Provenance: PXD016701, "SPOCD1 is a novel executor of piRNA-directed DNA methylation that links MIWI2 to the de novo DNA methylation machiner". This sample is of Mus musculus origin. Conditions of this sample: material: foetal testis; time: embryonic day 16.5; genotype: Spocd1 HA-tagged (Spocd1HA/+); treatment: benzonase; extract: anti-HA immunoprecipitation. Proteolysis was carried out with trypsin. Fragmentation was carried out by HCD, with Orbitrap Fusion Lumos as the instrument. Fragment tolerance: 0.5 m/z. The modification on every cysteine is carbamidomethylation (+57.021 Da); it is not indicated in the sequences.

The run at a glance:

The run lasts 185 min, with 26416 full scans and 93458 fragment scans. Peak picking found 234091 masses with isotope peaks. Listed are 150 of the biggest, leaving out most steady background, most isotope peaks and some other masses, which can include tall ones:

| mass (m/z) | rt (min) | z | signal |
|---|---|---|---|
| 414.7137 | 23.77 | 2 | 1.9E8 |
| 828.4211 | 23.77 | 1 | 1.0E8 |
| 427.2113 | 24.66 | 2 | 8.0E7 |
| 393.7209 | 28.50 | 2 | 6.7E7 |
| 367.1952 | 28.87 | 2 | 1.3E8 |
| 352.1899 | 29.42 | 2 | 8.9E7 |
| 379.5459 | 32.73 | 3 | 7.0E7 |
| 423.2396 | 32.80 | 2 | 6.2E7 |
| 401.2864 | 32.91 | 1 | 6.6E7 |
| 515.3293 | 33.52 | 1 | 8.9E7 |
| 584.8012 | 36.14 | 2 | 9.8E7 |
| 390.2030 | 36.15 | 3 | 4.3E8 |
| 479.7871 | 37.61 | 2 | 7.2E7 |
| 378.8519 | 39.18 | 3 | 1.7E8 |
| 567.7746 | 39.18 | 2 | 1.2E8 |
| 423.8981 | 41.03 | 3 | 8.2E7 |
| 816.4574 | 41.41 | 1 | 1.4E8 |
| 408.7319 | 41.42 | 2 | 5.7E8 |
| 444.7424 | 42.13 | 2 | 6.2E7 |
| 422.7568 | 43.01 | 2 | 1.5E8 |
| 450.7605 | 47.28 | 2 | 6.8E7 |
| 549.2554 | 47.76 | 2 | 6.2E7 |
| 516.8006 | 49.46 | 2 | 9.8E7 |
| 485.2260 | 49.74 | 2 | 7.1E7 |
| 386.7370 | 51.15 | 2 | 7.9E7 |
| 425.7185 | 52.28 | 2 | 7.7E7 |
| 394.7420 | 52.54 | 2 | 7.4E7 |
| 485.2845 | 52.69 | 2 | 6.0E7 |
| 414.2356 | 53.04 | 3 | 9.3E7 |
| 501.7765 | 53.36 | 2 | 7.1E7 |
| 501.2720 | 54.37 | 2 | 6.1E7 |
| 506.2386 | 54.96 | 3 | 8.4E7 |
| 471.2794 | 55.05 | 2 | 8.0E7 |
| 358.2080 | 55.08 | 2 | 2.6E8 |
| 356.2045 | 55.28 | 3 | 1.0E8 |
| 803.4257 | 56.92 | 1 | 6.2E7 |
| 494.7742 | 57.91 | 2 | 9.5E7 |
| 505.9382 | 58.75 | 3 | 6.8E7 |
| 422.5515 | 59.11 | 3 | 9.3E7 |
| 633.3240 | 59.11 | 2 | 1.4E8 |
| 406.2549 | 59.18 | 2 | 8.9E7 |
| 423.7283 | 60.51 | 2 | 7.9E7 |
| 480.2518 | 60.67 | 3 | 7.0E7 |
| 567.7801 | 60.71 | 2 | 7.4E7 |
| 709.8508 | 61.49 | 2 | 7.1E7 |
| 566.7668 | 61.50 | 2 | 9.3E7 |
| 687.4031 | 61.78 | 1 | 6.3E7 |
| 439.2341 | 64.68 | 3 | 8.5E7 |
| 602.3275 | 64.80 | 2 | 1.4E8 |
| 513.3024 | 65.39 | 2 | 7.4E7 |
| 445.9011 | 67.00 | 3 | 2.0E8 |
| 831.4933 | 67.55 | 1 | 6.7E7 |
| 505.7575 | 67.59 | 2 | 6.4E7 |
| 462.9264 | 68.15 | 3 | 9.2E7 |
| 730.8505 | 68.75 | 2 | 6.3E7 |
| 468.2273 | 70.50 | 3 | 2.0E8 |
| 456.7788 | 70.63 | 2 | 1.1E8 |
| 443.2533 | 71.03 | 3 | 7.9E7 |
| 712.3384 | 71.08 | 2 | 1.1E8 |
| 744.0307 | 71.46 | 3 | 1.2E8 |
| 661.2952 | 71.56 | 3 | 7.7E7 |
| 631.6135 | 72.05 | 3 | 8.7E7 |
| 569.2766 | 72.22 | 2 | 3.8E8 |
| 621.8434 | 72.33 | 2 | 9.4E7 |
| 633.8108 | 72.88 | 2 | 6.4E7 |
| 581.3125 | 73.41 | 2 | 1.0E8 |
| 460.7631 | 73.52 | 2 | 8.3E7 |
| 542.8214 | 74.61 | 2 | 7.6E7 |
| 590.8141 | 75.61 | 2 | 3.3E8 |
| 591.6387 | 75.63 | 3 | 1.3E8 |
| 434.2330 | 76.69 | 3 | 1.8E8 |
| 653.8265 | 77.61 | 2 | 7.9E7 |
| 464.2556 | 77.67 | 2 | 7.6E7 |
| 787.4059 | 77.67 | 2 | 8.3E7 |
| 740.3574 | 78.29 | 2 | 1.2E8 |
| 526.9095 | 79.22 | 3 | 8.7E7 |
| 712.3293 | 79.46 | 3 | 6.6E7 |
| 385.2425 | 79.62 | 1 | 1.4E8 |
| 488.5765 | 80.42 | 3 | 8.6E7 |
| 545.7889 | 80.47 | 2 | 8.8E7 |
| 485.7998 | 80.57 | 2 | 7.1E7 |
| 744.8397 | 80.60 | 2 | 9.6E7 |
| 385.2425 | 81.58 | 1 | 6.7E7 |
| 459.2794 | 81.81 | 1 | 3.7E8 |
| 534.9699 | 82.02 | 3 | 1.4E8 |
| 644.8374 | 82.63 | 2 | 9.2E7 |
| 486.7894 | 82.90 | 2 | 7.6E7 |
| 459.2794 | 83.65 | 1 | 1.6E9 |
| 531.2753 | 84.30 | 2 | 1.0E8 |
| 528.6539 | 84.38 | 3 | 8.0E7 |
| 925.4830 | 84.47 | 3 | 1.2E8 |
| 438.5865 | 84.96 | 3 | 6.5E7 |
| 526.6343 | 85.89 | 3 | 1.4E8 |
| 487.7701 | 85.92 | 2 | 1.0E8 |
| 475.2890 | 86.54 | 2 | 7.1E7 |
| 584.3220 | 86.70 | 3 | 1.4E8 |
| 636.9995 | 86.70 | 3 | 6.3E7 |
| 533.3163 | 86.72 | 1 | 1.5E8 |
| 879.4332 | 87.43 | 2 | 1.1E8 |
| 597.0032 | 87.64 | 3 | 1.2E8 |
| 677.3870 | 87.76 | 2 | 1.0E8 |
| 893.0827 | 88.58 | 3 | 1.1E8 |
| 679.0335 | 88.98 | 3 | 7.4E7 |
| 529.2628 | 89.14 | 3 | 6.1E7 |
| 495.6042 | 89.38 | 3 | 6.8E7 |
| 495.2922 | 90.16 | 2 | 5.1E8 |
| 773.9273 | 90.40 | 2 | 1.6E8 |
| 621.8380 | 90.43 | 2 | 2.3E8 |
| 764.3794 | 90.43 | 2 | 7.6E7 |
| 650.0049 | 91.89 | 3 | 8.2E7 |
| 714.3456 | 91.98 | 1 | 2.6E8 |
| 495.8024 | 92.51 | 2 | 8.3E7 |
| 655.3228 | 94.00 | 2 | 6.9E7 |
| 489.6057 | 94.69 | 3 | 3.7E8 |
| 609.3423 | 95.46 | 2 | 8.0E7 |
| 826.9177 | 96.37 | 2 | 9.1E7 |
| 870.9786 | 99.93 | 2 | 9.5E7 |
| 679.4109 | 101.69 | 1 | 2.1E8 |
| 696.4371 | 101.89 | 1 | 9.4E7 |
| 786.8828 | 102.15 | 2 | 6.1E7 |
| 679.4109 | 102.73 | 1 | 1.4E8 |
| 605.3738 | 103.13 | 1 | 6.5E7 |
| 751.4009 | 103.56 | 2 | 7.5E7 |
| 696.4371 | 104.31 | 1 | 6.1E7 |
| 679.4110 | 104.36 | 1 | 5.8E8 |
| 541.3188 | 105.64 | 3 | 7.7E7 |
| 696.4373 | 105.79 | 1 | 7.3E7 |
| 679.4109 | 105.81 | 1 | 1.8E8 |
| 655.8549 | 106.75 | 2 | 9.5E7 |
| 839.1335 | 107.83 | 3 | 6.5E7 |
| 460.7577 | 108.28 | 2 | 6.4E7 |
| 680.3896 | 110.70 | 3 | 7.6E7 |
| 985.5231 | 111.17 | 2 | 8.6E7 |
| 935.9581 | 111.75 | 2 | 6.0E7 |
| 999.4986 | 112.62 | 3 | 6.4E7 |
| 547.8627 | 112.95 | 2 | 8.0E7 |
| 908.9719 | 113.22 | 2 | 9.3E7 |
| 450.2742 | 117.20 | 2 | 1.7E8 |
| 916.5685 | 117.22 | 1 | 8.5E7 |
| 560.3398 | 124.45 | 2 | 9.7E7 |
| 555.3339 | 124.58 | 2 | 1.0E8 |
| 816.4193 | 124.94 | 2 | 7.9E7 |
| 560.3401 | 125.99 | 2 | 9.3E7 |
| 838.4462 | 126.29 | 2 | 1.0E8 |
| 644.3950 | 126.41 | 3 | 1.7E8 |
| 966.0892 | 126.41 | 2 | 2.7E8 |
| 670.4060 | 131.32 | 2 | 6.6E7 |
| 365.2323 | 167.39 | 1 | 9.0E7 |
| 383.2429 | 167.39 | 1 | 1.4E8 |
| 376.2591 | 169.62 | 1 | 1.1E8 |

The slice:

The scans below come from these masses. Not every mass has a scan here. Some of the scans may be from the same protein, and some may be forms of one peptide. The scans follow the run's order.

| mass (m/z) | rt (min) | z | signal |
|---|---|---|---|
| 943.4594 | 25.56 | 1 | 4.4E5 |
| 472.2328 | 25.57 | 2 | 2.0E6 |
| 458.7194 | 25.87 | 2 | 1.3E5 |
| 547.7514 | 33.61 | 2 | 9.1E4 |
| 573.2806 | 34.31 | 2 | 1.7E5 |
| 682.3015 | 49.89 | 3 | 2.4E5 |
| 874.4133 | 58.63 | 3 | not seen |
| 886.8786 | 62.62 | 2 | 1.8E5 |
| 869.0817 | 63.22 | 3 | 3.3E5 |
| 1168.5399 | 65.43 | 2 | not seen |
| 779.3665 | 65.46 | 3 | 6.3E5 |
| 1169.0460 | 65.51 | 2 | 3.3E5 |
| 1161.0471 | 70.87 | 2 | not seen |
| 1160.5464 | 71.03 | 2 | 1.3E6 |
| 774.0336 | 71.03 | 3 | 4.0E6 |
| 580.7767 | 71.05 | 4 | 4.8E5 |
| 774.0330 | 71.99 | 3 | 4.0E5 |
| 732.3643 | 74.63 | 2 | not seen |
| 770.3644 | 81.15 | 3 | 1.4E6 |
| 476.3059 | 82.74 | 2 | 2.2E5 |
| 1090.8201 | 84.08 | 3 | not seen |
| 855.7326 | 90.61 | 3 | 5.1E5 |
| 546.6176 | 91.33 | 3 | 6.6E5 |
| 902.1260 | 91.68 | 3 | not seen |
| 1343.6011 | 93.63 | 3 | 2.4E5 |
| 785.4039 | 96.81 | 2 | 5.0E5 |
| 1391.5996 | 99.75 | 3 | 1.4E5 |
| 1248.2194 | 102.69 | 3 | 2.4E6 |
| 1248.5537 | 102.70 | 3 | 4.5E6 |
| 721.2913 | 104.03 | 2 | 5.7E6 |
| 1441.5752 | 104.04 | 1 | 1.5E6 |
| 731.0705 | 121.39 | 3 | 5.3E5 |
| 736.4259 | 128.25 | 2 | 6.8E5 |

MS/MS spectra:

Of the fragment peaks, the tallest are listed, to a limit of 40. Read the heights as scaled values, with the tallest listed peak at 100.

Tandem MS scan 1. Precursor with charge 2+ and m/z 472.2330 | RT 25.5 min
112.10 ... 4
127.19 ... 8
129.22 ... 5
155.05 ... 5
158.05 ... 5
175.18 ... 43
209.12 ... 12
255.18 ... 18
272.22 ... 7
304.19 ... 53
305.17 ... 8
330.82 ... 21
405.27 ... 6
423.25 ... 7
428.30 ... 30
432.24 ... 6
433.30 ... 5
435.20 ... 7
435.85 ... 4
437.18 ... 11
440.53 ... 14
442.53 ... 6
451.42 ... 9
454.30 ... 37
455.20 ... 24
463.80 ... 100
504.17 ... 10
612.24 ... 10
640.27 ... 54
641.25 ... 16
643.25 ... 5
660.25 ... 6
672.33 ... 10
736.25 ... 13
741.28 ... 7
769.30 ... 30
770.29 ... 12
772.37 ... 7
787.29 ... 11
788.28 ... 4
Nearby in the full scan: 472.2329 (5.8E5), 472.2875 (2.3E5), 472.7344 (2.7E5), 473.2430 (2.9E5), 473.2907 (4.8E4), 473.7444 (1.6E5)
Ions assigned: [(175.18, "y1"), (304.19, "y2"), (504.17, "y4"), (660.25, "y5"), (330.82, "y5^2+"), (155.05, "b2"), (640.27, "b6"), (769.30, "b7"), (158.05, "y1-17"), (643.25, "y5-17"), (772.37, "y6-17"), (423.25, "b4-17"), (127.19, "a2"), (612.24, "a6"), (741.28, "a7"), (641.25, "b6 iso1"), (770.29, "b7 iso1")]
Leading candidate: GPERAEER [0.99]
From: piRNA-mediated silencing protein C19orf84 homolog (Gm52993, H3BKT1)

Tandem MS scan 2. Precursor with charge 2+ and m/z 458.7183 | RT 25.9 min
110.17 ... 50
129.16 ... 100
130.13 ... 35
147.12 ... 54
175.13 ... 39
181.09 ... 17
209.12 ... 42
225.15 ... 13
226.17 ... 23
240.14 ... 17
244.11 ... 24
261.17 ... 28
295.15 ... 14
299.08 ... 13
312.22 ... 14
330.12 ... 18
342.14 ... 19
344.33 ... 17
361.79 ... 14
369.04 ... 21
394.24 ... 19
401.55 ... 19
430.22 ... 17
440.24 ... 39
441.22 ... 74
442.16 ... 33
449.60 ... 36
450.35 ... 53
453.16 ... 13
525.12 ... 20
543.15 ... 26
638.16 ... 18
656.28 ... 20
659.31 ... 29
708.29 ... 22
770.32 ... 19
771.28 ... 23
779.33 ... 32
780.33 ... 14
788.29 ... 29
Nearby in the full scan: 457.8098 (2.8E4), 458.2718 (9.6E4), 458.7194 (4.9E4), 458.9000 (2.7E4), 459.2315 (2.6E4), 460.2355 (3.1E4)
Ions assigned: [(147.12, "y1"), (261.17, "y2"), (708.29, "y6"), (779.33, "y7"), (209.12, "b2"), (369.04, "b3"), (543.15, "b5"), (656.28, "b6"), (770.32, "b7"), (129.16, "y1-18"), (244.11, "y2-17"), (525.12, "b5-18"), (638.16, "b6-18"), (181.09, "a2"), (449.60, "precursor-18^2+"), (780.33, "y7 iso1")]
Leading candidate: HACSSINK [0.99]
From: Exportin-5 (Xpo5, Q924C1)

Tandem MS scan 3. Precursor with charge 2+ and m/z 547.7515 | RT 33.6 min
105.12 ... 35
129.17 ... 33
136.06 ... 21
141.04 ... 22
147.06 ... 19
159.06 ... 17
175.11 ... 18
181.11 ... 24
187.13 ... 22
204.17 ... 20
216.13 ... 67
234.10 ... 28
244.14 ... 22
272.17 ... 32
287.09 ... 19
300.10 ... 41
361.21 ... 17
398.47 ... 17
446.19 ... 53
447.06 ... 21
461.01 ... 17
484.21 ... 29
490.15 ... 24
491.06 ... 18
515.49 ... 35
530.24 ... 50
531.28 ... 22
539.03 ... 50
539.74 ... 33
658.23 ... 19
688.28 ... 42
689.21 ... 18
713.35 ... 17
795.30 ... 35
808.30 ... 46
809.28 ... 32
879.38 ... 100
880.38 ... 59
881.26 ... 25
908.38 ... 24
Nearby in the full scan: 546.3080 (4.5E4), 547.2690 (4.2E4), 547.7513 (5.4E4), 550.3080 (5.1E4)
Ions assigned: [(147.06, "y1"), (204.17, "y2"), (361.21, "y7^2+"), (808.30, "y8"), (879.38, "y9"), (216.13, "b2"), (287.09, "b3"), (129.17, "y1-18"), (187.13, "y2-17"), (539.03, "precursor-18^2+"), (539.74, "precursor-17^2+"), (880.38, "y9 iso1")]
Leading candidate: SQASDDSSLGK [0.99]
From: GATOR1 complex protein DEPDC5 (Depdc5, P61460)

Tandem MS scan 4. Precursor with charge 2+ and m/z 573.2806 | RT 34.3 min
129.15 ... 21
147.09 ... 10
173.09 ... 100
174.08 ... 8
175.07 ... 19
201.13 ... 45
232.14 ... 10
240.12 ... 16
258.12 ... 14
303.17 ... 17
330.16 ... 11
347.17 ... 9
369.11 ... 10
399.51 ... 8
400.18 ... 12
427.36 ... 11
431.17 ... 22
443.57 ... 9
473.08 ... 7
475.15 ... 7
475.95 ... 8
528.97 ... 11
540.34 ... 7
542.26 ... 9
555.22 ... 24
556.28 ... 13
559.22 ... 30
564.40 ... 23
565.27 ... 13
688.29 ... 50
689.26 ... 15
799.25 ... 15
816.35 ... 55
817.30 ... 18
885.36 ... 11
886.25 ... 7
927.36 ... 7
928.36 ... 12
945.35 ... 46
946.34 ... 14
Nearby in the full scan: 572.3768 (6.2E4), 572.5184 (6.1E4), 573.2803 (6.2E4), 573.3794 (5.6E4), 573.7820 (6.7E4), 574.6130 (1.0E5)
Ions assigned: [(175.07, "y1"), (303.17, "y2"), (431.17, "y3"), (559.22, "y4"), (688.29, "y5"), (816.35, "y6"), (945.35, "y7"), (473.08, "y7^2+"), (201.13, "b2"), (330.16, "b3"), (542.26, "y4-17"), (399.51, "y6-18^2+"), (927.36, "y7-18"), (928.36, "y7-17"), (173.09, "a2"), (564.40, "precursor-18^2+"), (689.26, "y5 iso1"), (817.30, "y6 iso1"), (946.34, "y7 iso1")]
Leading candidate: SLEQEQQQR [0.99]
From: Prostate tumor-overexpressed gene 1 protein homolog (Ptov1, Q91VU8)

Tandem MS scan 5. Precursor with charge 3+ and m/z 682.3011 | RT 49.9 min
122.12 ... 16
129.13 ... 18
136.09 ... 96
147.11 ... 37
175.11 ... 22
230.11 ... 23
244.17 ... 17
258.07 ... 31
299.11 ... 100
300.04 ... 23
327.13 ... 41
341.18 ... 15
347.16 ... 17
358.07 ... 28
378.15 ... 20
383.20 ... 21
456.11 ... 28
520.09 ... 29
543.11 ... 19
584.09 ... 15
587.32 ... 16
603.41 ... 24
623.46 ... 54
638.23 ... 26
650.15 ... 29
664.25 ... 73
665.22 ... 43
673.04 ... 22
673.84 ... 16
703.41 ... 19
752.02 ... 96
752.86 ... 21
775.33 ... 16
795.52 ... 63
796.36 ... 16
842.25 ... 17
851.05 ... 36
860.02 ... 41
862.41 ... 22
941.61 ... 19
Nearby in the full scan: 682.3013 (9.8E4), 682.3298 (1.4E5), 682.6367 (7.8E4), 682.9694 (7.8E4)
Ions assigned: [(147.11, "y1"), (603.41, "y6"), (775.33, "y8"), (862.41, "y9"), (623.46, "y13^2+"), (703.41, "y14^2+"), (752.02, "y15^2+"), (795.52, "y16^2+"), (860.02, "y17^2+"), (941.61, "y18^2+"), (327.13, "b2"), (456.11, "b3"), (543.11, "b4"), (664.25, "b12^2+"), (129.13, "y1-18"), (851.05, "y17-18^2+"), (299.11, "a2"), (136.09, "imm Y")]
Leading candidate: YYESPCPASQSGDGVDGKK [0.99]
From: Interleukin-33 (Il33, Q8BVZ5)

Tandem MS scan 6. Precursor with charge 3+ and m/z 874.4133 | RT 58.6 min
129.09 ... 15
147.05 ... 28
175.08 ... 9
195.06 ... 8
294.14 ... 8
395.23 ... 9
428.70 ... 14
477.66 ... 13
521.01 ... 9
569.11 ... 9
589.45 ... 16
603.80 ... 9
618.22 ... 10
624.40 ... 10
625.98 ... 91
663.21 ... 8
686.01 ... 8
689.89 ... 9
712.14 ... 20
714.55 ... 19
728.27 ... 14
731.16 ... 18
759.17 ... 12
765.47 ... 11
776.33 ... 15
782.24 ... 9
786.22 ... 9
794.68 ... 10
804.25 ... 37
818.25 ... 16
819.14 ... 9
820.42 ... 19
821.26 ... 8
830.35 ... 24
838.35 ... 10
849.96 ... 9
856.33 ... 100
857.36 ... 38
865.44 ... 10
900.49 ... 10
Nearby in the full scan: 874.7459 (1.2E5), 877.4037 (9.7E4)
Ions assigned: [(147.05, "y1"), (856.33, "y8"), (428.70, "y8^2+"), (625.98, "y12^2+"), (618.22, "b5"), (804.25, "b7"), (838.35, "y8-18"), (900.49, "y19-18^2+"), (786.22, "b7-18"), (857.36, "y8 iso1")]
Leading candidate: ERNM(ox)AGEPGAGPSTPPVTPPSQDGQK [0.60]
From: piRNA-mediated silencing protein C19orf84 homolog (Gm52993, H3BKT1), if the peptide is right

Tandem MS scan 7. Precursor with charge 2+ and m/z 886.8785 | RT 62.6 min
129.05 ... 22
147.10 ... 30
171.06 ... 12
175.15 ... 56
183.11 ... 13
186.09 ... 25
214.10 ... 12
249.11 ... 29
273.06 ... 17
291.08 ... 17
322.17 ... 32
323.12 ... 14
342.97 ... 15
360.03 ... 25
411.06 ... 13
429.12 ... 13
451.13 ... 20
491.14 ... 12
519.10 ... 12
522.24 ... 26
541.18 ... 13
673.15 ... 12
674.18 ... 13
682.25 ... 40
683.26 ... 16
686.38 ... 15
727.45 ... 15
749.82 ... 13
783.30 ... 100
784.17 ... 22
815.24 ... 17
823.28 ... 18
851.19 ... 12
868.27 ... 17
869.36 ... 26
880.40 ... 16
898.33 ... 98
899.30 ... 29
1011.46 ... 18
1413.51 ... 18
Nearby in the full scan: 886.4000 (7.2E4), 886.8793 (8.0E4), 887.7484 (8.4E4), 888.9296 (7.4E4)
Ions assigned: [(175.15, "y1"), (322.17, "y2"), (451.13, "y3"), (522.24, "y4"), (682.25, "y5"), (783.30, "y6"), (898.33, "y7"), (1011.46, "y8"), (1413.51, "y12"), (360.03, "b4"), (880.40, "y7-18"), (214.10, "b3-18"), (342.97, "b4-17"), (429.12, "b5-18"), (147.10, "a2"), (683.26, "y5 iso1"), (784.17, "y6 iso1"), (899.30, "y7 iso1")]
Leading candidate: SSGQSNSNLDTCAEFR [0.99]
From: Integrin beta-1-binding protein 1 (Itgb1bp1, O35671)

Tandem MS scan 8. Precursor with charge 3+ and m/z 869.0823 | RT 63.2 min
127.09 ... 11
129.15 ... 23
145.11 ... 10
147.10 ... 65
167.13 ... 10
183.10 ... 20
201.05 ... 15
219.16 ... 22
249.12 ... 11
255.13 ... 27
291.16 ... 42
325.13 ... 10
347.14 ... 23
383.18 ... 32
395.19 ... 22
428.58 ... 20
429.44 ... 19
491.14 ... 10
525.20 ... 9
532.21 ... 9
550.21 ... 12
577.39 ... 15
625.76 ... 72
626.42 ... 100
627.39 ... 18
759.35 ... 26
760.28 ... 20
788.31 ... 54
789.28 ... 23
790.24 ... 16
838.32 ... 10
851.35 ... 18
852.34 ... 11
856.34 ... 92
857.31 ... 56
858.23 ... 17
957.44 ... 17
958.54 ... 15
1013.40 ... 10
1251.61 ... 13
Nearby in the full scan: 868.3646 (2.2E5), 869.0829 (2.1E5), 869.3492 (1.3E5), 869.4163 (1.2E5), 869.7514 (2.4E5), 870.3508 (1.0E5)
Ions assigned: [(147.10, "y1"), (759.35, "y7"), (856.34, "y8"), (957.44, "y9"), (577.39, "y11^2+"), (625.76, "y12^2+"), (201.05, "b3^2+"), (788.31, "b7"), (1013.40, "b10"), (838.32, "y8-18"), (383.18, "b3-17"), (789.28, "b7 iso1"), (857.31, "y8 iso1")]
Leading candidate: ERNMAGEPGAGPSTPPVTPPSQDGQK [0.90]
From: piRNA-mediated silencing protein C19orf84 homolog (Gm52993, H3BKT1)

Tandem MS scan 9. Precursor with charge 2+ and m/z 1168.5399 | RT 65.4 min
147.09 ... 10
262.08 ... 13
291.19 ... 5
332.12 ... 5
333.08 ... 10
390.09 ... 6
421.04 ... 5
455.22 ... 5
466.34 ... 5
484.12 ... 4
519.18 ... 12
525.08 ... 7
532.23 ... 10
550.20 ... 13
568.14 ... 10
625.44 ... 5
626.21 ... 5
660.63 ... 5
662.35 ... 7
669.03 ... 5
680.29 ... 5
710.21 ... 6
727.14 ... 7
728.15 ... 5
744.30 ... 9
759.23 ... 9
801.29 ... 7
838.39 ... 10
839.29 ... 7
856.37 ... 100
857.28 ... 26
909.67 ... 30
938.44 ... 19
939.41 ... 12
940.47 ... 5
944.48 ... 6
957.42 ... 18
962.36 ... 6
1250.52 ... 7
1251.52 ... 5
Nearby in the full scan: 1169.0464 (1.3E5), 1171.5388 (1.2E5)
Relative to scan 8, the neutral mass is about 269.16 Da lighter. Shared peaks include that scan's y1, y7, y8 and y9. Moved by the same mass: that scan's b7 to 519.18 (b5 here), b10 to 744.30 (b8 here).
Ions assigned: [(147.09, "y1"), (332.12, "y3"), (662.35, "y6"), (759.23, "y7"), (856.37, "y8"), (957.42, "y9"), (1250.52, "y12"), (909.67, "y19^2+"), (262.08, "b2"), (333.08, "b3"), (390.09, "b4"), (519.18, "b5"), (744.30, "b8"), (801.29, "b9"), (838.39, "y8-18"), (727.14, "b8-17"), (857.28, "y8 iso1"), (1251.52, "y12 iso1")]
Leading candidate: NM(ox)AGEPGAGPSTPPVTPPSQDGQK [0.99]
From: piRNA-mediated silencing protein C19orf84 homolog (Gm52993, H3BKT1)

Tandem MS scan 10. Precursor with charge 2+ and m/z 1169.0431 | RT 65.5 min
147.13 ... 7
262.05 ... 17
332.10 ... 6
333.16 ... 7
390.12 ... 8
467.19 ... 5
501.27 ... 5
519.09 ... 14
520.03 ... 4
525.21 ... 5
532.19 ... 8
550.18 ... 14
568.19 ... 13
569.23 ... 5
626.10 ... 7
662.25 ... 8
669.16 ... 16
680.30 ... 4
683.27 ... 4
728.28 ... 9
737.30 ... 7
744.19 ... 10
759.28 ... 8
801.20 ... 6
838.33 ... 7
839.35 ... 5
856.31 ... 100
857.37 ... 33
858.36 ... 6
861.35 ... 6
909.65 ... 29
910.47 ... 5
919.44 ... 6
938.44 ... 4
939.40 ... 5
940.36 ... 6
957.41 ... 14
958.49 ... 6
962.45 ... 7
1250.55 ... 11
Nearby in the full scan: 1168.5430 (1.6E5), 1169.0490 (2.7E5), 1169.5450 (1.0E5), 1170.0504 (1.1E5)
Ions assigned: [(147.13, "y1"), (332.10, "y3"), (662.25, "y6"), (759.28, "y7"), (856.31, "y8"), (957.41, "y9"), (1250.55, "y12"), (909.65, "y19^2+"), (262.05, "b2"), (333.16, "b3"), (390.12, "b4"), (519.09, "b5"), (744.19, "b8"), (801.20, "b9"), (838.33, "y8-18"), (939.40, "y9-18"), (940.36, "y9-17"), (501.27, "b5-18"), (520.03, "b5 iso1"), (857.37, "y8 iso1"), (958.49, "y9 iso1")]
Leading candidate: NM(ox)AGEPGAGPSTPPVTPPSQDGQK with an M+1 precursor [0.99]
From: piRNA-mediated silencing protein C19orf84 homolog (Gm52993, H3BKT1)

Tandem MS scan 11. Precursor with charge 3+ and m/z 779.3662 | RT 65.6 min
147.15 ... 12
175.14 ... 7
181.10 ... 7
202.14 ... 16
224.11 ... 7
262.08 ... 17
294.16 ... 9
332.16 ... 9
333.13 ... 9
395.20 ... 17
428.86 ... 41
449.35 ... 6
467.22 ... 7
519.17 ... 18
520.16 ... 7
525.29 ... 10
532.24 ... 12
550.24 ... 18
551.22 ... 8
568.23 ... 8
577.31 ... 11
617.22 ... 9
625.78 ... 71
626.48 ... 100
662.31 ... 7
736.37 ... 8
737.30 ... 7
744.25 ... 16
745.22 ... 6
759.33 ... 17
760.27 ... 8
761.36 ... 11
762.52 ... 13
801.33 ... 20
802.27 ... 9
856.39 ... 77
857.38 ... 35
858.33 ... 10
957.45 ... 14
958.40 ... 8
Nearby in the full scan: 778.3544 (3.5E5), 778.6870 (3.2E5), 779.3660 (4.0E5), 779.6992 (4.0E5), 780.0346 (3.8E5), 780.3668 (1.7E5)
The same neutral mass as scan 9, in a different charge state and at about the same time. Recurring here: that scan's b8, b9, y1, y3, y6, y7, y8 and y9.
Ions assigned: [(147.15, "y1"), (332.16, "y3"), (224.11, "y4^2+"), (662.31, "y6"), (759.33, "y7"), (856.39, "y8"), (428.86, "y8^2+"), (957.45, "y9"), (577.31, "y11^2+"), (625.78, "y12^2+"), (262.08, "b2"), (519.17, "b5"), (744.25, "b8"), (801.33, "b9"), (520.16, "b5 iso1"), (745.22, "b8 iso1"), (760.27, "y7 iso1"), (802.27, "b9 iso1"), (857.38, "y8 iso1"), (958.40, "y9 iso1")]
Leading candidate: NM(ox)AGEPGAGPSTPPVTPPSQDGQK [0.99]
From: piRNA-mediated silencing protein C19orf84 homolog (Gm52993, H3BKT1)

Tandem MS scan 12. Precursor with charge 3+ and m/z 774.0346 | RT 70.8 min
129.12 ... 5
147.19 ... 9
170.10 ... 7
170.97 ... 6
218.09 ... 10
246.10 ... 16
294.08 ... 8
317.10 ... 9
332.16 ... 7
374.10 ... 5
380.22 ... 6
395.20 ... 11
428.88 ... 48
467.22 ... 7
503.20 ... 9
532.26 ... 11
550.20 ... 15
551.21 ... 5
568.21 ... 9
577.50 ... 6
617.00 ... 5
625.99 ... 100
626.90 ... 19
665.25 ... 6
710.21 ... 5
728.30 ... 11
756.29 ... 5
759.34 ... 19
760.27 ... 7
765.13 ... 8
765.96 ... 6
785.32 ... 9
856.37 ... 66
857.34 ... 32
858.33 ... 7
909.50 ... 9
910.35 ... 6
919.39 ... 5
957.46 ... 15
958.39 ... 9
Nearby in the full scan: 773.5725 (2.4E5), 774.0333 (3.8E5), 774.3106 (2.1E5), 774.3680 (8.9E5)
Compared with scan 9, the neutral mass is about 15.98 Da lighter. Shared peaks include scan 9's y1, y3, y7, y8, y9 and y19^2+. Moved by the same mass: scan 9's b2 to 246.10, b3 to 317.10, b4 to 374.10, b5 to 503.20, b8 to 728.30.
Ions assigned: [(147.19, "y1"), (332.16, "y3"), (759.34, "y7"), (380.22, "y7^2+"), (856.37, "y8"), (428.88, "y8^2+"), (957.46, "y9"), (577.50, "y11^2+"), (625.99, "y12^2+"), (909.50, "y19^2+"), (246.10, "b2"), (317.10, "b3"), (374.10, "b4"), (503.20, "b5"), (728.30, "b8"), (785.32, "b9"), (129.12, "y1-18"), (617.00, "y12-18^2+"), (710.21, "b8-18"), (218.09, "a2"), (760.27, "y7 iso1"), (857.34, "y8 iso1"), (958.39, "y9 iso1")]
Leading candidate: NMAGEPGAGPSTPPVTPPSQDGQK [0.99]
From: piRNA-mediated silencing protein C19orf84 homolog (Gm52993, H3BKT1)

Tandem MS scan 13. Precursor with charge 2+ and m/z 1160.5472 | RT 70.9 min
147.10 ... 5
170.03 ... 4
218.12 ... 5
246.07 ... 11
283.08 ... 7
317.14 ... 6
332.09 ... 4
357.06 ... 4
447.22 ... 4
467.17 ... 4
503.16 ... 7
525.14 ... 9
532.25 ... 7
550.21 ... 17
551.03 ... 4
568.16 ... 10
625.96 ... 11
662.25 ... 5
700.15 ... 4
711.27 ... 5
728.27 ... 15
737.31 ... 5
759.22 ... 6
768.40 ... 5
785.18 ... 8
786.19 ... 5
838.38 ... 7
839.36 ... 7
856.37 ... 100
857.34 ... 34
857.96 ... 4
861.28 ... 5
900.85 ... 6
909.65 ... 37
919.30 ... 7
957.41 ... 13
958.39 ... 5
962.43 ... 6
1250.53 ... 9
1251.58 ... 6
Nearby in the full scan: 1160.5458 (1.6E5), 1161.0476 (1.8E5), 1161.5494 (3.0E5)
The same neutral mass as scan 12, at another charge and at about the same time. Recurring here: scan 12's b8, b9, y1, y3, y8, y9, y12^2+ and y19^2+.
Ions assigned: [(147.10, "y1"), (332.09, "y3"), (447.22, "y4"), (662.25, "y6"), (856.37, "y8"), (957.41, "y9"), (1250.53, "y12"), (625.96, "y12^2+"), (909.65, "y19^2+"), (246.07, "b2"), (317.14, "b3"), (503.16, "b5"), (728.27, "b8"), (785.18, "b9"), (838.38, "y8-18"), (357.06, "b4-17"), (711.27, "b8-17"), (218.12, "a2"), (786.19, "b9 iso1"), (857.34, "y8 iso1"), (958.39, "y9 iso1"), (1251.58, "y12 iso1")]
Leading candidate: NMAGEPGAGPSTPPVTPPSQDGQK [0.99]
From: piRNA-mediated silencing protein C19orf84 homolog (Gm52993, H3BKT1)

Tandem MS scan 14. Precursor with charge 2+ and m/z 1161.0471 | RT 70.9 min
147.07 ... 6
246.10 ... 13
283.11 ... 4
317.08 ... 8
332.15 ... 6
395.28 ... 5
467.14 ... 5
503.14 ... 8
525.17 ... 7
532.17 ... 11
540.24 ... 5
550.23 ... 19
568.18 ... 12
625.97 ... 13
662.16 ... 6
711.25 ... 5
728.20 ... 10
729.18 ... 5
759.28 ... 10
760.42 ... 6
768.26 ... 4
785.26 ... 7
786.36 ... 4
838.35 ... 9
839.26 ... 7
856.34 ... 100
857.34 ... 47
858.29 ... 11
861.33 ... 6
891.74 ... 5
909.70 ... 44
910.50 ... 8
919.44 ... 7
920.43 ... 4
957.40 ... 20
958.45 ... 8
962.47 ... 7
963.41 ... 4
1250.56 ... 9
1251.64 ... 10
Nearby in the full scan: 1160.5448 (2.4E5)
Ions assigned: [(147.07, "y1"), (332.15, "y3"), (662.16, "y6"), (759.28, "y7"), (856.34, "y8"), (957.40, "y9"), (1250.56, "y12"), (625.97, "y12^2+"), (861.33, "y18^2+"), (909.70, "y19^2+"), (246.10, "b2"), (317.08, "b3"), (503.14, "b5"), (728.20, "b8"), (785.26, "b9"), (838.35, "y8-18"), (711.25, "b8-17"), (768.26, "b9-17"), (729.18, "b8 iso1"), (760.42, "y7 iso1"), (786.36, "b9 iso1"), (857.34, "y8 iso1"), (958.45, "y9 iso1")]
Leading candidate: NMAGEPGAGPSTPPVTPPSQDGQK with an M+1 precursor [0.99]
From: piRNA-mediated silencing protein C19orf84 homolog (Gm52993, H3BKT1)

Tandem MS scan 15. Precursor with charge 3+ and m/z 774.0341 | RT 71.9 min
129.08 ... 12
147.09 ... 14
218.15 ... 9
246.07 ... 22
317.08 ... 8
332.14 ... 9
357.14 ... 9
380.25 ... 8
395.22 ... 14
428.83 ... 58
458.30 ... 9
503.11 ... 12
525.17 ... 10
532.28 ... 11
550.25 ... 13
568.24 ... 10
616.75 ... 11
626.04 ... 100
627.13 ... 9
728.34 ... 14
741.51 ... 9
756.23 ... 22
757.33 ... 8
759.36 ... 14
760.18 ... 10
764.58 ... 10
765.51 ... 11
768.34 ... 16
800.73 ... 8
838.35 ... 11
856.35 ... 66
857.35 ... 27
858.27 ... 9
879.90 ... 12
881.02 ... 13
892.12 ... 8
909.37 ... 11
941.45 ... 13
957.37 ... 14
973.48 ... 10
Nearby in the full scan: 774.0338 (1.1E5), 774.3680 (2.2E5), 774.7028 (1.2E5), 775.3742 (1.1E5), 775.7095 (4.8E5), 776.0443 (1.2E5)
Same neutral mass as scan 13, in a different charge state. The peaks in common include scan 13's b5, b8, y1, y3, y8, y9, y12^2+ and y19^2+.
Ions assigned: [(147.09, "y1"), (332.14, "y3"), (759.36, "y7"), (380.25, "y7^2+"), (856.35, "y8"), (428.83, "y8^2+"), (957.37, "y9"), (626.04, "y12^2+"), (909.37, "y19^2+"), (246.07, "b2"), (317.08, "b3"), (503.11, "b5"), (728.34, "b8"), (129.08, "y1-18"), (838.35, "y8-18"), (616.75, "y12-18^2+"), (357.14, "b4-17"), (218.15, "a2"), (857.35, "y8 iso1")]
Leading candidate: NMAGEPGAGPSTPPVTPPSQDGQK [0.99]
From: piRNA-mediated silencing protein C19orf84 homolog (Gm52993, H3BKT1)

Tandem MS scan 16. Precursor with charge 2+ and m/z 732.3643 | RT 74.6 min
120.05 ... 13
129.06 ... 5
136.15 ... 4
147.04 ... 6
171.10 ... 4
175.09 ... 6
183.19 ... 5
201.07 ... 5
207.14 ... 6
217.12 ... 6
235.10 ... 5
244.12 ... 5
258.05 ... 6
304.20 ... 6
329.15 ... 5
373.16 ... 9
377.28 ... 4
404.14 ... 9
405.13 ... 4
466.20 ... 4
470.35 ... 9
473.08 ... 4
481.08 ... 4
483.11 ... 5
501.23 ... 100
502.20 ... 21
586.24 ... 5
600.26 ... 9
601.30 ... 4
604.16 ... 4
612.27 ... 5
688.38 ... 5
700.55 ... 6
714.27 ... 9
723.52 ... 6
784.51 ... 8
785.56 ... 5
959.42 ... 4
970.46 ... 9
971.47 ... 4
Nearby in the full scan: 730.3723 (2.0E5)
Ions assigned: [(147.04, "y1"), (404.14, "y3"), (501.23, "y4"), (600.26, "y5"), (784.51, "y7"), (970.46, "y9"), (235.10, "b2"), (129.06, "y1-18"), (483.11, "y4-18"), (217.12, "b2-18"), (304.20, "b3-18"), (207.14, "a2"), (466.20, "a5"), (502.20, "y4 iso1"), (601.30, "y5 iso1"), (785.56, "y7 iso1"), (971.47, "y9 iso1")]
Leading candidate: FSSTAGEALVPPCK [0.99]
From: Interleukin-33 (Il33, Q8BVZ5)

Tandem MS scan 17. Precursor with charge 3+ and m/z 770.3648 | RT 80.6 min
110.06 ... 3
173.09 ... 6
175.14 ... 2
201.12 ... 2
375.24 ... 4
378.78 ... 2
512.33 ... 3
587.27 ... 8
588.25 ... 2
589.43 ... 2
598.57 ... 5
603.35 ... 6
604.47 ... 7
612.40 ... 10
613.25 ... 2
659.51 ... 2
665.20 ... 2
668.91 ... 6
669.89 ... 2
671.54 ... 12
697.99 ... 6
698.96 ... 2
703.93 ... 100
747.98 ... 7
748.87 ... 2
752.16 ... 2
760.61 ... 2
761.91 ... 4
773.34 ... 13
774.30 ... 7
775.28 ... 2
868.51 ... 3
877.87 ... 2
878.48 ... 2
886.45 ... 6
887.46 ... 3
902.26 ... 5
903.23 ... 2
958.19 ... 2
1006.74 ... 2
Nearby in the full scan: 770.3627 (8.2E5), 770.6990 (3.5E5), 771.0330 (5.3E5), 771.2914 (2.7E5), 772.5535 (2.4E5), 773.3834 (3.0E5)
Ions assigned: [(175.14, "y1"), (375.24, "y3"), (587.27, "y5"), (773.34, "y6"), (886.45, "y7"), (512.33, "y8^2+"), (604.47, "y10^2+"), (671.54, "y17^3+"), (201.12, "b2"), (868.51, "y7-18"), (173.09, "a2"), (703.93, "y12^2+ or y18^3+"), (110.06, "imm H"), (588.25, "y5 iso1"), (887.46, "y7 iso1")]
Leading candidate: SLPPCSCTAQPSHIWPDTVR [0.99]
From: piRNA-mediated silencing protein C19orf84 homolog (Gm52993, H3BKT1)

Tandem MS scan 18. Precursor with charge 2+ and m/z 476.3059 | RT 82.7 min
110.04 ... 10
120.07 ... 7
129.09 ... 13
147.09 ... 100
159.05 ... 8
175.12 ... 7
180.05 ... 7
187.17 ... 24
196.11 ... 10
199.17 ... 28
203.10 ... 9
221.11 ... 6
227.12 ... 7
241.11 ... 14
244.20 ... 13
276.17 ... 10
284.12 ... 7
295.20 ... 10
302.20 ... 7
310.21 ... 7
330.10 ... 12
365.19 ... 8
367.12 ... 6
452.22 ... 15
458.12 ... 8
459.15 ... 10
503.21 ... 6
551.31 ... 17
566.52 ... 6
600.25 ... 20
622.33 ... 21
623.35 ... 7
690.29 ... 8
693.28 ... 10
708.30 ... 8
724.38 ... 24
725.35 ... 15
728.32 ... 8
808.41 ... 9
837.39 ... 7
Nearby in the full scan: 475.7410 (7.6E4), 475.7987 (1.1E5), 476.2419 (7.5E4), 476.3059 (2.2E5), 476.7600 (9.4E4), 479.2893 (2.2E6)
Ions assigned: none
Leading candidate: unknown

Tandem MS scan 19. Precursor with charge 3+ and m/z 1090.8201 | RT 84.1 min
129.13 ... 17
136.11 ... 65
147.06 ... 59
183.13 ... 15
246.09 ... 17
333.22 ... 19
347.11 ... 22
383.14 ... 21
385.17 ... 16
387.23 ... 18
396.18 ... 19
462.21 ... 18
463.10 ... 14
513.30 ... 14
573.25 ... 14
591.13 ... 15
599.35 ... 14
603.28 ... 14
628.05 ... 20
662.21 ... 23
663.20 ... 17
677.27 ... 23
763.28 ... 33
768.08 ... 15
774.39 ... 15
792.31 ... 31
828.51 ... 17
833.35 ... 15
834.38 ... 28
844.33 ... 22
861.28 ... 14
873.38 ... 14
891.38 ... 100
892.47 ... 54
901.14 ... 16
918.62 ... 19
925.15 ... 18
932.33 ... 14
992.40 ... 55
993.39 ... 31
Ions assigned: [(147.06, "y1"), (246.09, "y2"), (333.22, "y3"), (462.21, "y4"), (591.13, "y5"), (662.21, "y6"), (763.28, "y7"), (834.38, "y8"), (891.38, "y9"), (992.40, "y10"), (861.28, "b7"), (932.33, "b8"), (129.13, "y1-18"), (573.25, "y5-18"), (396.18, "b3-18"), (136.11, "imm Y"), (892.47, "y9 iso1"), (993.39, "y10 iso1")]
Leading candidate: YSYCTGEAGKESVNSEECIITGATAEESVK with an M+1 precursor [0.90]
From: Pre-mRNA-splicing factor SLU7 (Slu7, Q8BHJ9)

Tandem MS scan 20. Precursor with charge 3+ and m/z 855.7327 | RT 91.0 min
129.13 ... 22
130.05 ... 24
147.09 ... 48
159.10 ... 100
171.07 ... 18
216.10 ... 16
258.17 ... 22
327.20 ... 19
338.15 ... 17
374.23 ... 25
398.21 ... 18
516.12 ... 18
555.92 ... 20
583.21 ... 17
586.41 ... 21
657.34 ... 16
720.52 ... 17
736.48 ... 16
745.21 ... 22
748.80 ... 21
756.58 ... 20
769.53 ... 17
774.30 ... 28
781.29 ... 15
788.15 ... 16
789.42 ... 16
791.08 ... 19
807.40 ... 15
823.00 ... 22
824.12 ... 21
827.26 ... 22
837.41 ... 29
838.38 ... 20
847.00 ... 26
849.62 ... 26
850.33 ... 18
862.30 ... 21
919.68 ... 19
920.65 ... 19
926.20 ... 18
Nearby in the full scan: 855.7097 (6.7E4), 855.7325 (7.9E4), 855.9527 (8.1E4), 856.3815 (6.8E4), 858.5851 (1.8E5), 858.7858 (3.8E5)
Ions assigned: none
Leading candidate: none found

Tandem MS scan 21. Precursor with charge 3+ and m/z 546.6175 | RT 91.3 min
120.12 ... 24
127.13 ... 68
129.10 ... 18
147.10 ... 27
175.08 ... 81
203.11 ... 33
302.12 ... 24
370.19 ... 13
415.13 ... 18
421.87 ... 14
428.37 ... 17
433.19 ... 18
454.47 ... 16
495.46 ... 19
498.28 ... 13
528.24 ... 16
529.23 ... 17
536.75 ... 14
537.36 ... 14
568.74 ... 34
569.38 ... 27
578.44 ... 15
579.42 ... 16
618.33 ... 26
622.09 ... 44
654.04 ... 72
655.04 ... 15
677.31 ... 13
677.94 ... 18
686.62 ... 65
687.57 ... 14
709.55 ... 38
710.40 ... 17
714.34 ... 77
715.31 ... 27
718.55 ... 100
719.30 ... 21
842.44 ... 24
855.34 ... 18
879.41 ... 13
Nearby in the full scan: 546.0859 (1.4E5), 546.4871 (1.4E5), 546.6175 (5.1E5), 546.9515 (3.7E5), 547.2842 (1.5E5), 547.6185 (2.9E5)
Ions assigned: [(175.08, "y1"), (714.34, "y6"), (842.44, "y7"), (421.87, "y7^2+"), (495.46, "y8^2+"), (568.74, "y9^2+"), (654.04, "y11^2+"), (718.55, "y12^2+"), (203.11, "b2"), (120.12, "imm F"), (715.31, "y6 iso1")]
Leading candidate: AMEGIFM(ox)KPSELLR [0.99]
From: Stromal cell-derived factor 2 (Sdf2, Q9DCT5)

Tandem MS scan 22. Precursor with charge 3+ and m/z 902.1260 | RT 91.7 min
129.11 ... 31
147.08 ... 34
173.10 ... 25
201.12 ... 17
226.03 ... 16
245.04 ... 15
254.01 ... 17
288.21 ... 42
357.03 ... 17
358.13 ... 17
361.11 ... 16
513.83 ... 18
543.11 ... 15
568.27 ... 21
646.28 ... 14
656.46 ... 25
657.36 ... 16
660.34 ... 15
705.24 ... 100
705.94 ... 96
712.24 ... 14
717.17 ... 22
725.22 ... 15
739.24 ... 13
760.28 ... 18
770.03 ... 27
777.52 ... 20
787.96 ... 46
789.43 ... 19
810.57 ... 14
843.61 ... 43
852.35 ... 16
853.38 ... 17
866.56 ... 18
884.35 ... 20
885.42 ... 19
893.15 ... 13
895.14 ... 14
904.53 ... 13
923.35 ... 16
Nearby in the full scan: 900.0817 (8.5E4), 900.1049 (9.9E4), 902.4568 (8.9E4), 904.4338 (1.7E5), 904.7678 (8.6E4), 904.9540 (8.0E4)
Ions assigned: [(852.35, "y7"), (923.35, "y8"), (568.27, "y10^2+"), (660.34, "y12^2+"), (717.17, "y13^2+"), (843.61, "y16^2+"), (201.12, "b2"), (543.11, "b5-18"), (173.10, "a2")]
Leading candidate: TVTCVTVEEPGVLPSPDAPQITTHR [0.90]
From: PHD and RING finger domain-containing protein 1 (Phrf1, A6H619)

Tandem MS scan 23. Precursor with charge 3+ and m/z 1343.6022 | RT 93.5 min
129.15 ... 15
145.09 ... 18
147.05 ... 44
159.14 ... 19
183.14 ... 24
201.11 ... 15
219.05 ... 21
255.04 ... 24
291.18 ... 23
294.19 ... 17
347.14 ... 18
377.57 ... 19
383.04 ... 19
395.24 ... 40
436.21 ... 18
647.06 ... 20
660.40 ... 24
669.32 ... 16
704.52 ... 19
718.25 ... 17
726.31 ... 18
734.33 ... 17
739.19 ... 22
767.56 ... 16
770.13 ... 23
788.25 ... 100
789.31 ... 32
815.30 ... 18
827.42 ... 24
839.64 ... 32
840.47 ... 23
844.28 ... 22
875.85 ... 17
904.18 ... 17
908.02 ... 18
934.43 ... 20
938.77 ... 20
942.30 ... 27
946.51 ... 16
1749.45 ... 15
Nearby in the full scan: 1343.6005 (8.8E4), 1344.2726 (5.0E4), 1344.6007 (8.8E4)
Ions assigned: [(1749.45, "y35^2+"), (788.25, "b7"), (942.30, "b9"), (875.85, "b18^2+"), (383.04, "b3-17"), (159.14, "imm W"), (789.31, "b7 iso1")]
Leading candidate: ERNMAGEPGAGPSTPPVTPPSQDGQKEAGGLSEDWEADY with an M+1 precursor [0.60]
From: piRNA-mediated silencing protein C19orf84 homolog (Gm52993, H3BKT1), if the peptide is right

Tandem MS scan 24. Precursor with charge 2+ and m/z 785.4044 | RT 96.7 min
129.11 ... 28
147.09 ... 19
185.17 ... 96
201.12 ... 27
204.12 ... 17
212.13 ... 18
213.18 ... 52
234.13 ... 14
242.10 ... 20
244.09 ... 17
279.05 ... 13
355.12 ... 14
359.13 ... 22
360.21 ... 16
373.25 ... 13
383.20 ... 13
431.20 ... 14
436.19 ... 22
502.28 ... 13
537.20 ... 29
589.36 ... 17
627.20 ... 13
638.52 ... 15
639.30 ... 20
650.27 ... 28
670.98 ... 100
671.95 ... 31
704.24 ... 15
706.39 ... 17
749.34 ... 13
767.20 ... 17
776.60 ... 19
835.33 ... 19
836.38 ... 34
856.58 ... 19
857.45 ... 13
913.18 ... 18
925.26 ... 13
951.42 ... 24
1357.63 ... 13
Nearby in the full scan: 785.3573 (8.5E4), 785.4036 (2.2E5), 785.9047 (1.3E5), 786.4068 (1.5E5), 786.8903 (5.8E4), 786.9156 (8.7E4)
Ions assigned: [(234.13, "y2"), (436.19, "y4"), (537.20, "y5"), (650.27, "y6"), (749.34, "y7"), (836.38, "y8"), (951.42, "y9"), (1357.63, "y13"), (213.18, "b2"), (383.20, "b4-18"), (185.17, "a2"), (373.25, "a4"), (706.39, "a7"), (776.60, "precursor-18^2+")]
Leading candidate: VLSTAFDSVLTSDKS [0.99]
From: Integrin beta-1-binding protein 1 (Itgb1bp1, O35671)

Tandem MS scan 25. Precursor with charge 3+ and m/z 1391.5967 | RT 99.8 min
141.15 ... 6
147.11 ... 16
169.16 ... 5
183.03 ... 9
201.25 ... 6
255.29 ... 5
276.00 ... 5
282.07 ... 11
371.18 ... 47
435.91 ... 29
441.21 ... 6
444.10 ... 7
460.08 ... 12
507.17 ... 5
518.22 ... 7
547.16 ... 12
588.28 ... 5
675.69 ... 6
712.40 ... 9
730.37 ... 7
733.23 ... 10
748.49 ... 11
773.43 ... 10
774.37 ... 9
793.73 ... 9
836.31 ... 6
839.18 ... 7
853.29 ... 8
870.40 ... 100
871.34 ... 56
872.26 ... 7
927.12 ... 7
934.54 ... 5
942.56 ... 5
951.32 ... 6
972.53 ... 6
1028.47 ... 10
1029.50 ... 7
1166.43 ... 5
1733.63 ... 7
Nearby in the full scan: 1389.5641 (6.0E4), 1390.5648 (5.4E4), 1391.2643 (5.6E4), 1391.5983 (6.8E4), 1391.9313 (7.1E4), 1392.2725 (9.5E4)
Ions assigned: [(276.00, "y2"), (460.08, "y4"), (547.16, "y5"), (773.43, "y7"), (870.40, "y8"), (435.91, "y8^2+"), (1028.47, "y10"), (972.53, "y18^2+"), (441.21, "b4"), (733.23, "b6"), (371.18, "y3-18"), (853.29, "y8-17"), (871.34, "y8 iso1"), (1029.50, "y10 iso1")]
Leading candidate: HTSDYEDTDTEGGAYTDQELDETLNDEVGTPPESAITR with an M+1 precursor [0.35]; alternatively HTSDYEDTDTEGGAYTDQELDETLN(deam)DEVGTPPESAITR [0.25]; alternatively HTSDYEDTDTEGGAYTDQ(deam)ELDETLNDEVGTPPESAITR [0.05]
From: Tight junction protein 1 (Tjp1, P39447), if the peptide is right

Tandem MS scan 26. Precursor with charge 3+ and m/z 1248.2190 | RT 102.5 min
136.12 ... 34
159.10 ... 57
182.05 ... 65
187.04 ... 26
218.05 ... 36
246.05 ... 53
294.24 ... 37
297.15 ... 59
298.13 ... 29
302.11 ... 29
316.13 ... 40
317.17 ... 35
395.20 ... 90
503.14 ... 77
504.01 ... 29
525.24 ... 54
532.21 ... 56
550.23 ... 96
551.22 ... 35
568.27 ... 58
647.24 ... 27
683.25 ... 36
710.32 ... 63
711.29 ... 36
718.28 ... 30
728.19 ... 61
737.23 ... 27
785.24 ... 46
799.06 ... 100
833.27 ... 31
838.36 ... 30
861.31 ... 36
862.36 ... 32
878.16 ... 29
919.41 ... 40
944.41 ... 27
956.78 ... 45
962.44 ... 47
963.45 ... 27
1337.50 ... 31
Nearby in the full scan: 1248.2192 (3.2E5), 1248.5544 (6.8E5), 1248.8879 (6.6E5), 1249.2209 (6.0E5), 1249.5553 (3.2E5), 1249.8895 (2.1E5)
Relative to scan 12, the neutral mass is about 1422.55 Da heavier. Shared peaks include scan 12's b2, b5, b8 and b9. Shifted by that mass, divided by the ion's charge: scan 12's y12^2+ to 1337.50 (y25^2+ here).
Ions assigned: [(182.05, "y1"), (297.15, "y2"), (683.25, "y5"), (878.16, "y16^2+"), (1337.50, "y25^2+"), (246.05, "b2"), (503.14, "b5"), (728.19, "b8"), (785.24, "b9"), (218.05, "a2"), (136.12, "imm Y"), (159.10, "imm W"), (504.01, "b5 iso1")]
Leading candidate: NMAGEPGAGPSTPPVTPPSQDGQKEAGGLSEDWEADY [0.90]
From: piRNA-mediated silencing protein C19orf84 homolog (Gm52993, H3BKT1)

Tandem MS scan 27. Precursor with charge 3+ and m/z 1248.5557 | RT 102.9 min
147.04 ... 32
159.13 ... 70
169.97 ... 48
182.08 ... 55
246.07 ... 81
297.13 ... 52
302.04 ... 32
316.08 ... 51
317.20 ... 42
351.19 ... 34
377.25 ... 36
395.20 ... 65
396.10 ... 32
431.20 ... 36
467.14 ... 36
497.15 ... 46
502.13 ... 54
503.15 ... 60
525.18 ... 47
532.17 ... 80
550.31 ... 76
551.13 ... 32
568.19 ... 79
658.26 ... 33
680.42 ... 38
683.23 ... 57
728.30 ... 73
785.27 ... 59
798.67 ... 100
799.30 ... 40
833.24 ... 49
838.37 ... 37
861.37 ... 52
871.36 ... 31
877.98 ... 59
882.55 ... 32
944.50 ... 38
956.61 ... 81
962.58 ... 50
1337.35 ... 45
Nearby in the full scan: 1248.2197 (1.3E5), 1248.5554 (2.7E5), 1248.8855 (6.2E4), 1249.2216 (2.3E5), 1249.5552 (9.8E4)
Ions assigned: [(182.08, "y1"), (297.13, "y2"), (497.15, "y4"), (683.23, "y5"), (877.98, "y16^2+"), (1337.35, "y25^2+"), (246.07, "b2"), (503.15, "b5"), (728.30, "b8"), (785.27, "b9"), (159.13, "imm W")]
Leading candidate: NMAGEPGAGPSTPPVTPPSQDGQKEAGGLSEDWEADY with an M+1 precursor [0.90]
From: piRNA-mediated silencing protein C19orf84 homolog (Gm52993, H3BKT1)

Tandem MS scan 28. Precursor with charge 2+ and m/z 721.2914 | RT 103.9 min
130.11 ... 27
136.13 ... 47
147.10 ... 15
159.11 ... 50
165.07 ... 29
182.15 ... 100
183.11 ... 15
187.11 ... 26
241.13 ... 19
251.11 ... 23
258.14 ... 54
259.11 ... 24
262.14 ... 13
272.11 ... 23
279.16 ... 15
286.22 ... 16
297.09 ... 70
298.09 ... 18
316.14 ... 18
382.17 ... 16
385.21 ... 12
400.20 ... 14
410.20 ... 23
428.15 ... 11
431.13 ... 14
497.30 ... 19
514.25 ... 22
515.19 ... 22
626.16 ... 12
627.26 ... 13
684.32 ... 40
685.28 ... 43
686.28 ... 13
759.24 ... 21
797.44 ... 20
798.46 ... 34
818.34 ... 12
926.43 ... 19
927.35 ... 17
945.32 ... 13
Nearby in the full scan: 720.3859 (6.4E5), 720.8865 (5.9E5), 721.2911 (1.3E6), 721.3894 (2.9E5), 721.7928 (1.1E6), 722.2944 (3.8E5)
Ions assigned: [(182.15, "y1"), (297.09, "y2"), (798.46, "y6"), (258.14, "b3"), (428.15, "b5"), (515.19, "b6"), (759.24, "b8"), (945.32, "b9"), (279.16, "y2-18"), (410.20, "b5-18"), (626.16, "b7-18"), (400.20, "a5"), (497.30, "y4 or b6-18"), (136.13, "imm Y"), (159.11, "imm W")]
Leading candidate: EAGGLSEDWEADY [0.99]
From: piRNA-mediated silencing protein C19orf84 homolog (Gm52993, H3BKT1)

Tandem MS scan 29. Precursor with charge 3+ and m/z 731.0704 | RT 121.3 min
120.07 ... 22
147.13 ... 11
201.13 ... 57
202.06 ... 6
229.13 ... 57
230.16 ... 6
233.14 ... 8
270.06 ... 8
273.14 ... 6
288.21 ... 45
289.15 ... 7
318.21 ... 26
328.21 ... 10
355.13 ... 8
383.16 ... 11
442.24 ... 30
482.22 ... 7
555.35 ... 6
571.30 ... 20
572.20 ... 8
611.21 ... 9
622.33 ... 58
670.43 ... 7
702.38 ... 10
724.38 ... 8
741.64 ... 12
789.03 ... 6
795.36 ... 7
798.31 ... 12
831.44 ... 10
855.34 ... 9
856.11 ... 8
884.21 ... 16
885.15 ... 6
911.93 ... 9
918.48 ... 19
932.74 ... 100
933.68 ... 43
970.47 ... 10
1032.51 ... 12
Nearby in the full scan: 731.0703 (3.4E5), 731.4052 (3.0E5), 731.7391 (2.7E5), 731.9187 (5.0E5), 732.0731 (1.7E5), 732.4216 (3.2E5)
Ions assigned: [(288.21, "y2"), (571.30, "y5"), (670.43, "y6"), (970.47, "y9"), (741.64, "y14^2+"), (855.34, "y16^2+"), (884.21, "y17^2+"), (932.74, "y18^2+"), (622.33, "y18^3+"), (229.13, "b2"), (328.21, "b3"), (482.22, "b5"), (611.21, "b12^2+"), (789.03, "y15-18^2+"), (201.13, "a2"), (798.31, "y15^2+ or y7"), (572.20, "y5 iso1")]
Leading candidate: DIVPGDIVEIAVGDKVPADIR [0.99]
From: Sarcoplasmic/endoplasmic reticulum calcium ATPase 2 (Atp2a2, O55143)

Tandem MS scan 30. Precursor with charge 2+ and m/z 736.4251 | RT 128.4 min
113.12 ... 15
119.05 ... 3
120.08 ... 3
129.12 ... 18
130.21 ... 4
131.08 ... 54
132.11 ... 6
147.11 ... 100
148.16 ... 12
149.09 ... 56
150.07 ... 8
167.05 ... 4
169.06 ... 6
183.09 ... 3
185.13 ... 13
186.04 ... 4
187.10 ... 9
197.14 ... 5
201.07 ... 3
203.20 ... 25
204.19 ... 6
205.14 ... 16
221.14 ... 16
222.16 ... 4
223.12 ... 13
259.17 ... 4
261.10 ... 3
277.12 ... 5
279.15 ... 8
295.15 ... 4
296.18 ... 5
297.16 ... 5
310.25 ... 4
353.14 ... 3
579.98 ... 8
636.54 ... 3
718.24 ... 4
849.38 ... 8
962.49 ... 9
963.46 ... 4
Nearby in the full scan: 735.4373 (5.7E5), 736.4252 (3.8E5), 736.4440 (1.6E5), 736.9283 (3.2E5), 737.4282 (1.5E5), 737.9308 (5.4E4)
Ions assigned: [(147.11, "y1"), (962.49, "y8"), (579.98, "y10^2+"), (636.54, "y11^2+"), (201.07, "b2"), (129.12, "y1-18"), (718.24, "y6-18"), (183.09, "b2-18"), (296.18, "b3-18"), (963.46, "y8 iso1")]
Leading candidate: ISLPVILMDETLK [0.75]
From: Sarcoplasmic/endoplasmic reticulum calcium ATPase 2 (Atp2a2, O55143), if the peptide is right

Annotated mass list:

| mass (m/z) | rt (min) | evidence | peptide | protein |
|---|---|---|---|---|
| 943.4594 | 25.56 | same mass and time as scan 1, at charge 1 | GPERAEER | Gm52993 |
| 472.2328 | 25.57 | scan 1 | GPERAEER | Gm52993 |
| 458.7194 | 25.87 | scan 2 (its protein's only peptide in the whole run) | HACSSINK | Xpo5 (rests on one peptide) |
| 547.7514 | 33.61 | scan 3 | SQASDDSSLGK | Depdc5 |
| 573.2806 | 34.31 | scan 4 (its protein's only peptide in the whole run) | SLEQEQQQR | Ptov1 (rests on one peptide) |
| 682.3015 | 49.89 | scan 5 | YYESPCPASQSGDGVDGKK | Il33 |
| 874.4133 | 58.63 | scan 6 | ERNM(ox)AGEPGAGPSTPPVTPPSQDGQK (uncertain) | Gm52993, if the peptide is right |
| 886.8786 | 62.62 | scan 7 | SSGQSNSNLDTCAEFR | Itgb1bp1 |
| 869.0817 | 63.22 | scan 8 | ERNMAGEPGAGPSTPPVTPPSQDGQK | Gm52993 |
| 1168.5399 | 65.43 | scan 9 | NM(ox)AGEPGAGPSTPPVTPPSQDGQK | Gm52993 |
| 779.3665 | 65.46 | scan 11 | NM(ox)AGEPGAGPSTPPVTPPSQDGQK | Gm52993 |
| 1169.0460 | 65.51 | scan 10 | NM(ox)AGEPGAGPSTPPVTPPSQDGQK with an M+1 precursor | Gm52993 |
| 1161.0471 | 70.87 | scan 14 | NMAGEPGAGPSTPPVTPPSQDGQK with an M+1 precursor | Gm52993 |
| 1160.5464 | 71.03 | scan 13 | NMAGEPGAGPSTPPVTPPSQDGQK | Gm52993 |
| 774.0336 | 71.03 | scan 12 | NMAGEPGAGPSTPPVTPPSQDGQK | Gm52993 |
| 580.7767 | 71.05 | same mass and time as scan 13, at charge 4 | NMAGEPGAGPSTPPVTPPSQDGQK | Gm52993 |
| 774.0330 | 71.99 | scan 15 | NMAGEPGAGPSTPPVTPPSQDGQK | Gm52993 |
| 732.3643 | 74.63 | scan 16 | FSSTAGEALVPPCK | Il33 |
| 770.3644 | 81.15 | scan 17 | SLPPCSCTAQPSHIWPDTVR | Gm52993 |
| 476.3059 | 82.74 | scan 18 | unknown | - |
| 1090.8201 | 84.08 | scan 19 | YSYCTGEAGKESVNSEECIITGATAEESVK with an M+1 precursor | Slu7 |
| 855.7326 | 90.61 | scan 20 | unknown | - |
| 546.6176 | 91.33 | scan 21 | AMEGIFM(ox)KPSELLR | Sdf2 |
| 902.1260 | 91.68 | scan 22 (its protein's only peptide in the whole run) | TVTCVTVEEPGVLPSPDAPQITTHR | Phrf1 (rests on one peptide) |
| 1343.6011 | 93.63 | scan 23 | ERNMAGEPGAGPSTPPVTPPSQDGQKEAGGLSEDWEADY with an M+1 precursor (uncertain) | Gm52993, if the peptide is right |
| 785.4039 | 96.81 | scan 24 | VLSTAFDSVLTSDKS | Itgb1bp1 |
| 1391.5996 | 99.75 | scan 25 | HTSDYEDTDTEGGAYTDQELDETLNDEVGTPPESAITR with an M+1 precursor (only a guess) | Tjp1, if the peptide is right |
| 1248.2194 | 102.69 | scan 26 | NMAGEPGAGPSTPPVTPPSQDGQKEAGGLSEDWEADY | Gm52993 |
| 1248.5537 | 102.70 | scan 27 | NMAGEPGAGPSTPPVTPPSQDGQKEAGGLSEDWEADY with an M+1 precursor | Gm52993 |
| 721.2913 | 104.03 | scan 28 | EAGGLSEDWEADY | Gm52993 |
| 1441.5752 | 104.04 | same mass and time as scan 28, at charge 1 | EAGGLSEDWEADY | Gm52993 |
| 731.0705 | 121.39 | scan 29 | DIVPGDIVEIAVGDKVPADIR | Atp2a2 |
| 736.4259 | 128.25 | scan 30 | ISLPVILMDETLK (uncertain) | Atp2a2, if the peptide is right |

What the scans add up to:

- Scans 1, 8, 9, 10, 11, 12, 13, 14, 15, 17, 26, 27 and 28: 6 peptides of piRNA-mediated silencing protein C19orf84 homolog (Gm52993, H3BKT1). These scans cover residues 81-100 and 139-185 of its 185 residues. Scans 6 and 23 may belong here too.
- Scans 5 and 16: 2 peptides of Interleukin-33 (Il33, Q8BVZ5). These scans cover residues 17-30 and 160-178 of its 266 residues.
- Scans 7 and 24: 2 peptides of Integrin beta-1-binding protein 1 (Itgb1bp1, O35671). These scans cover residues 49-64 and 186-200 of its 200 residues.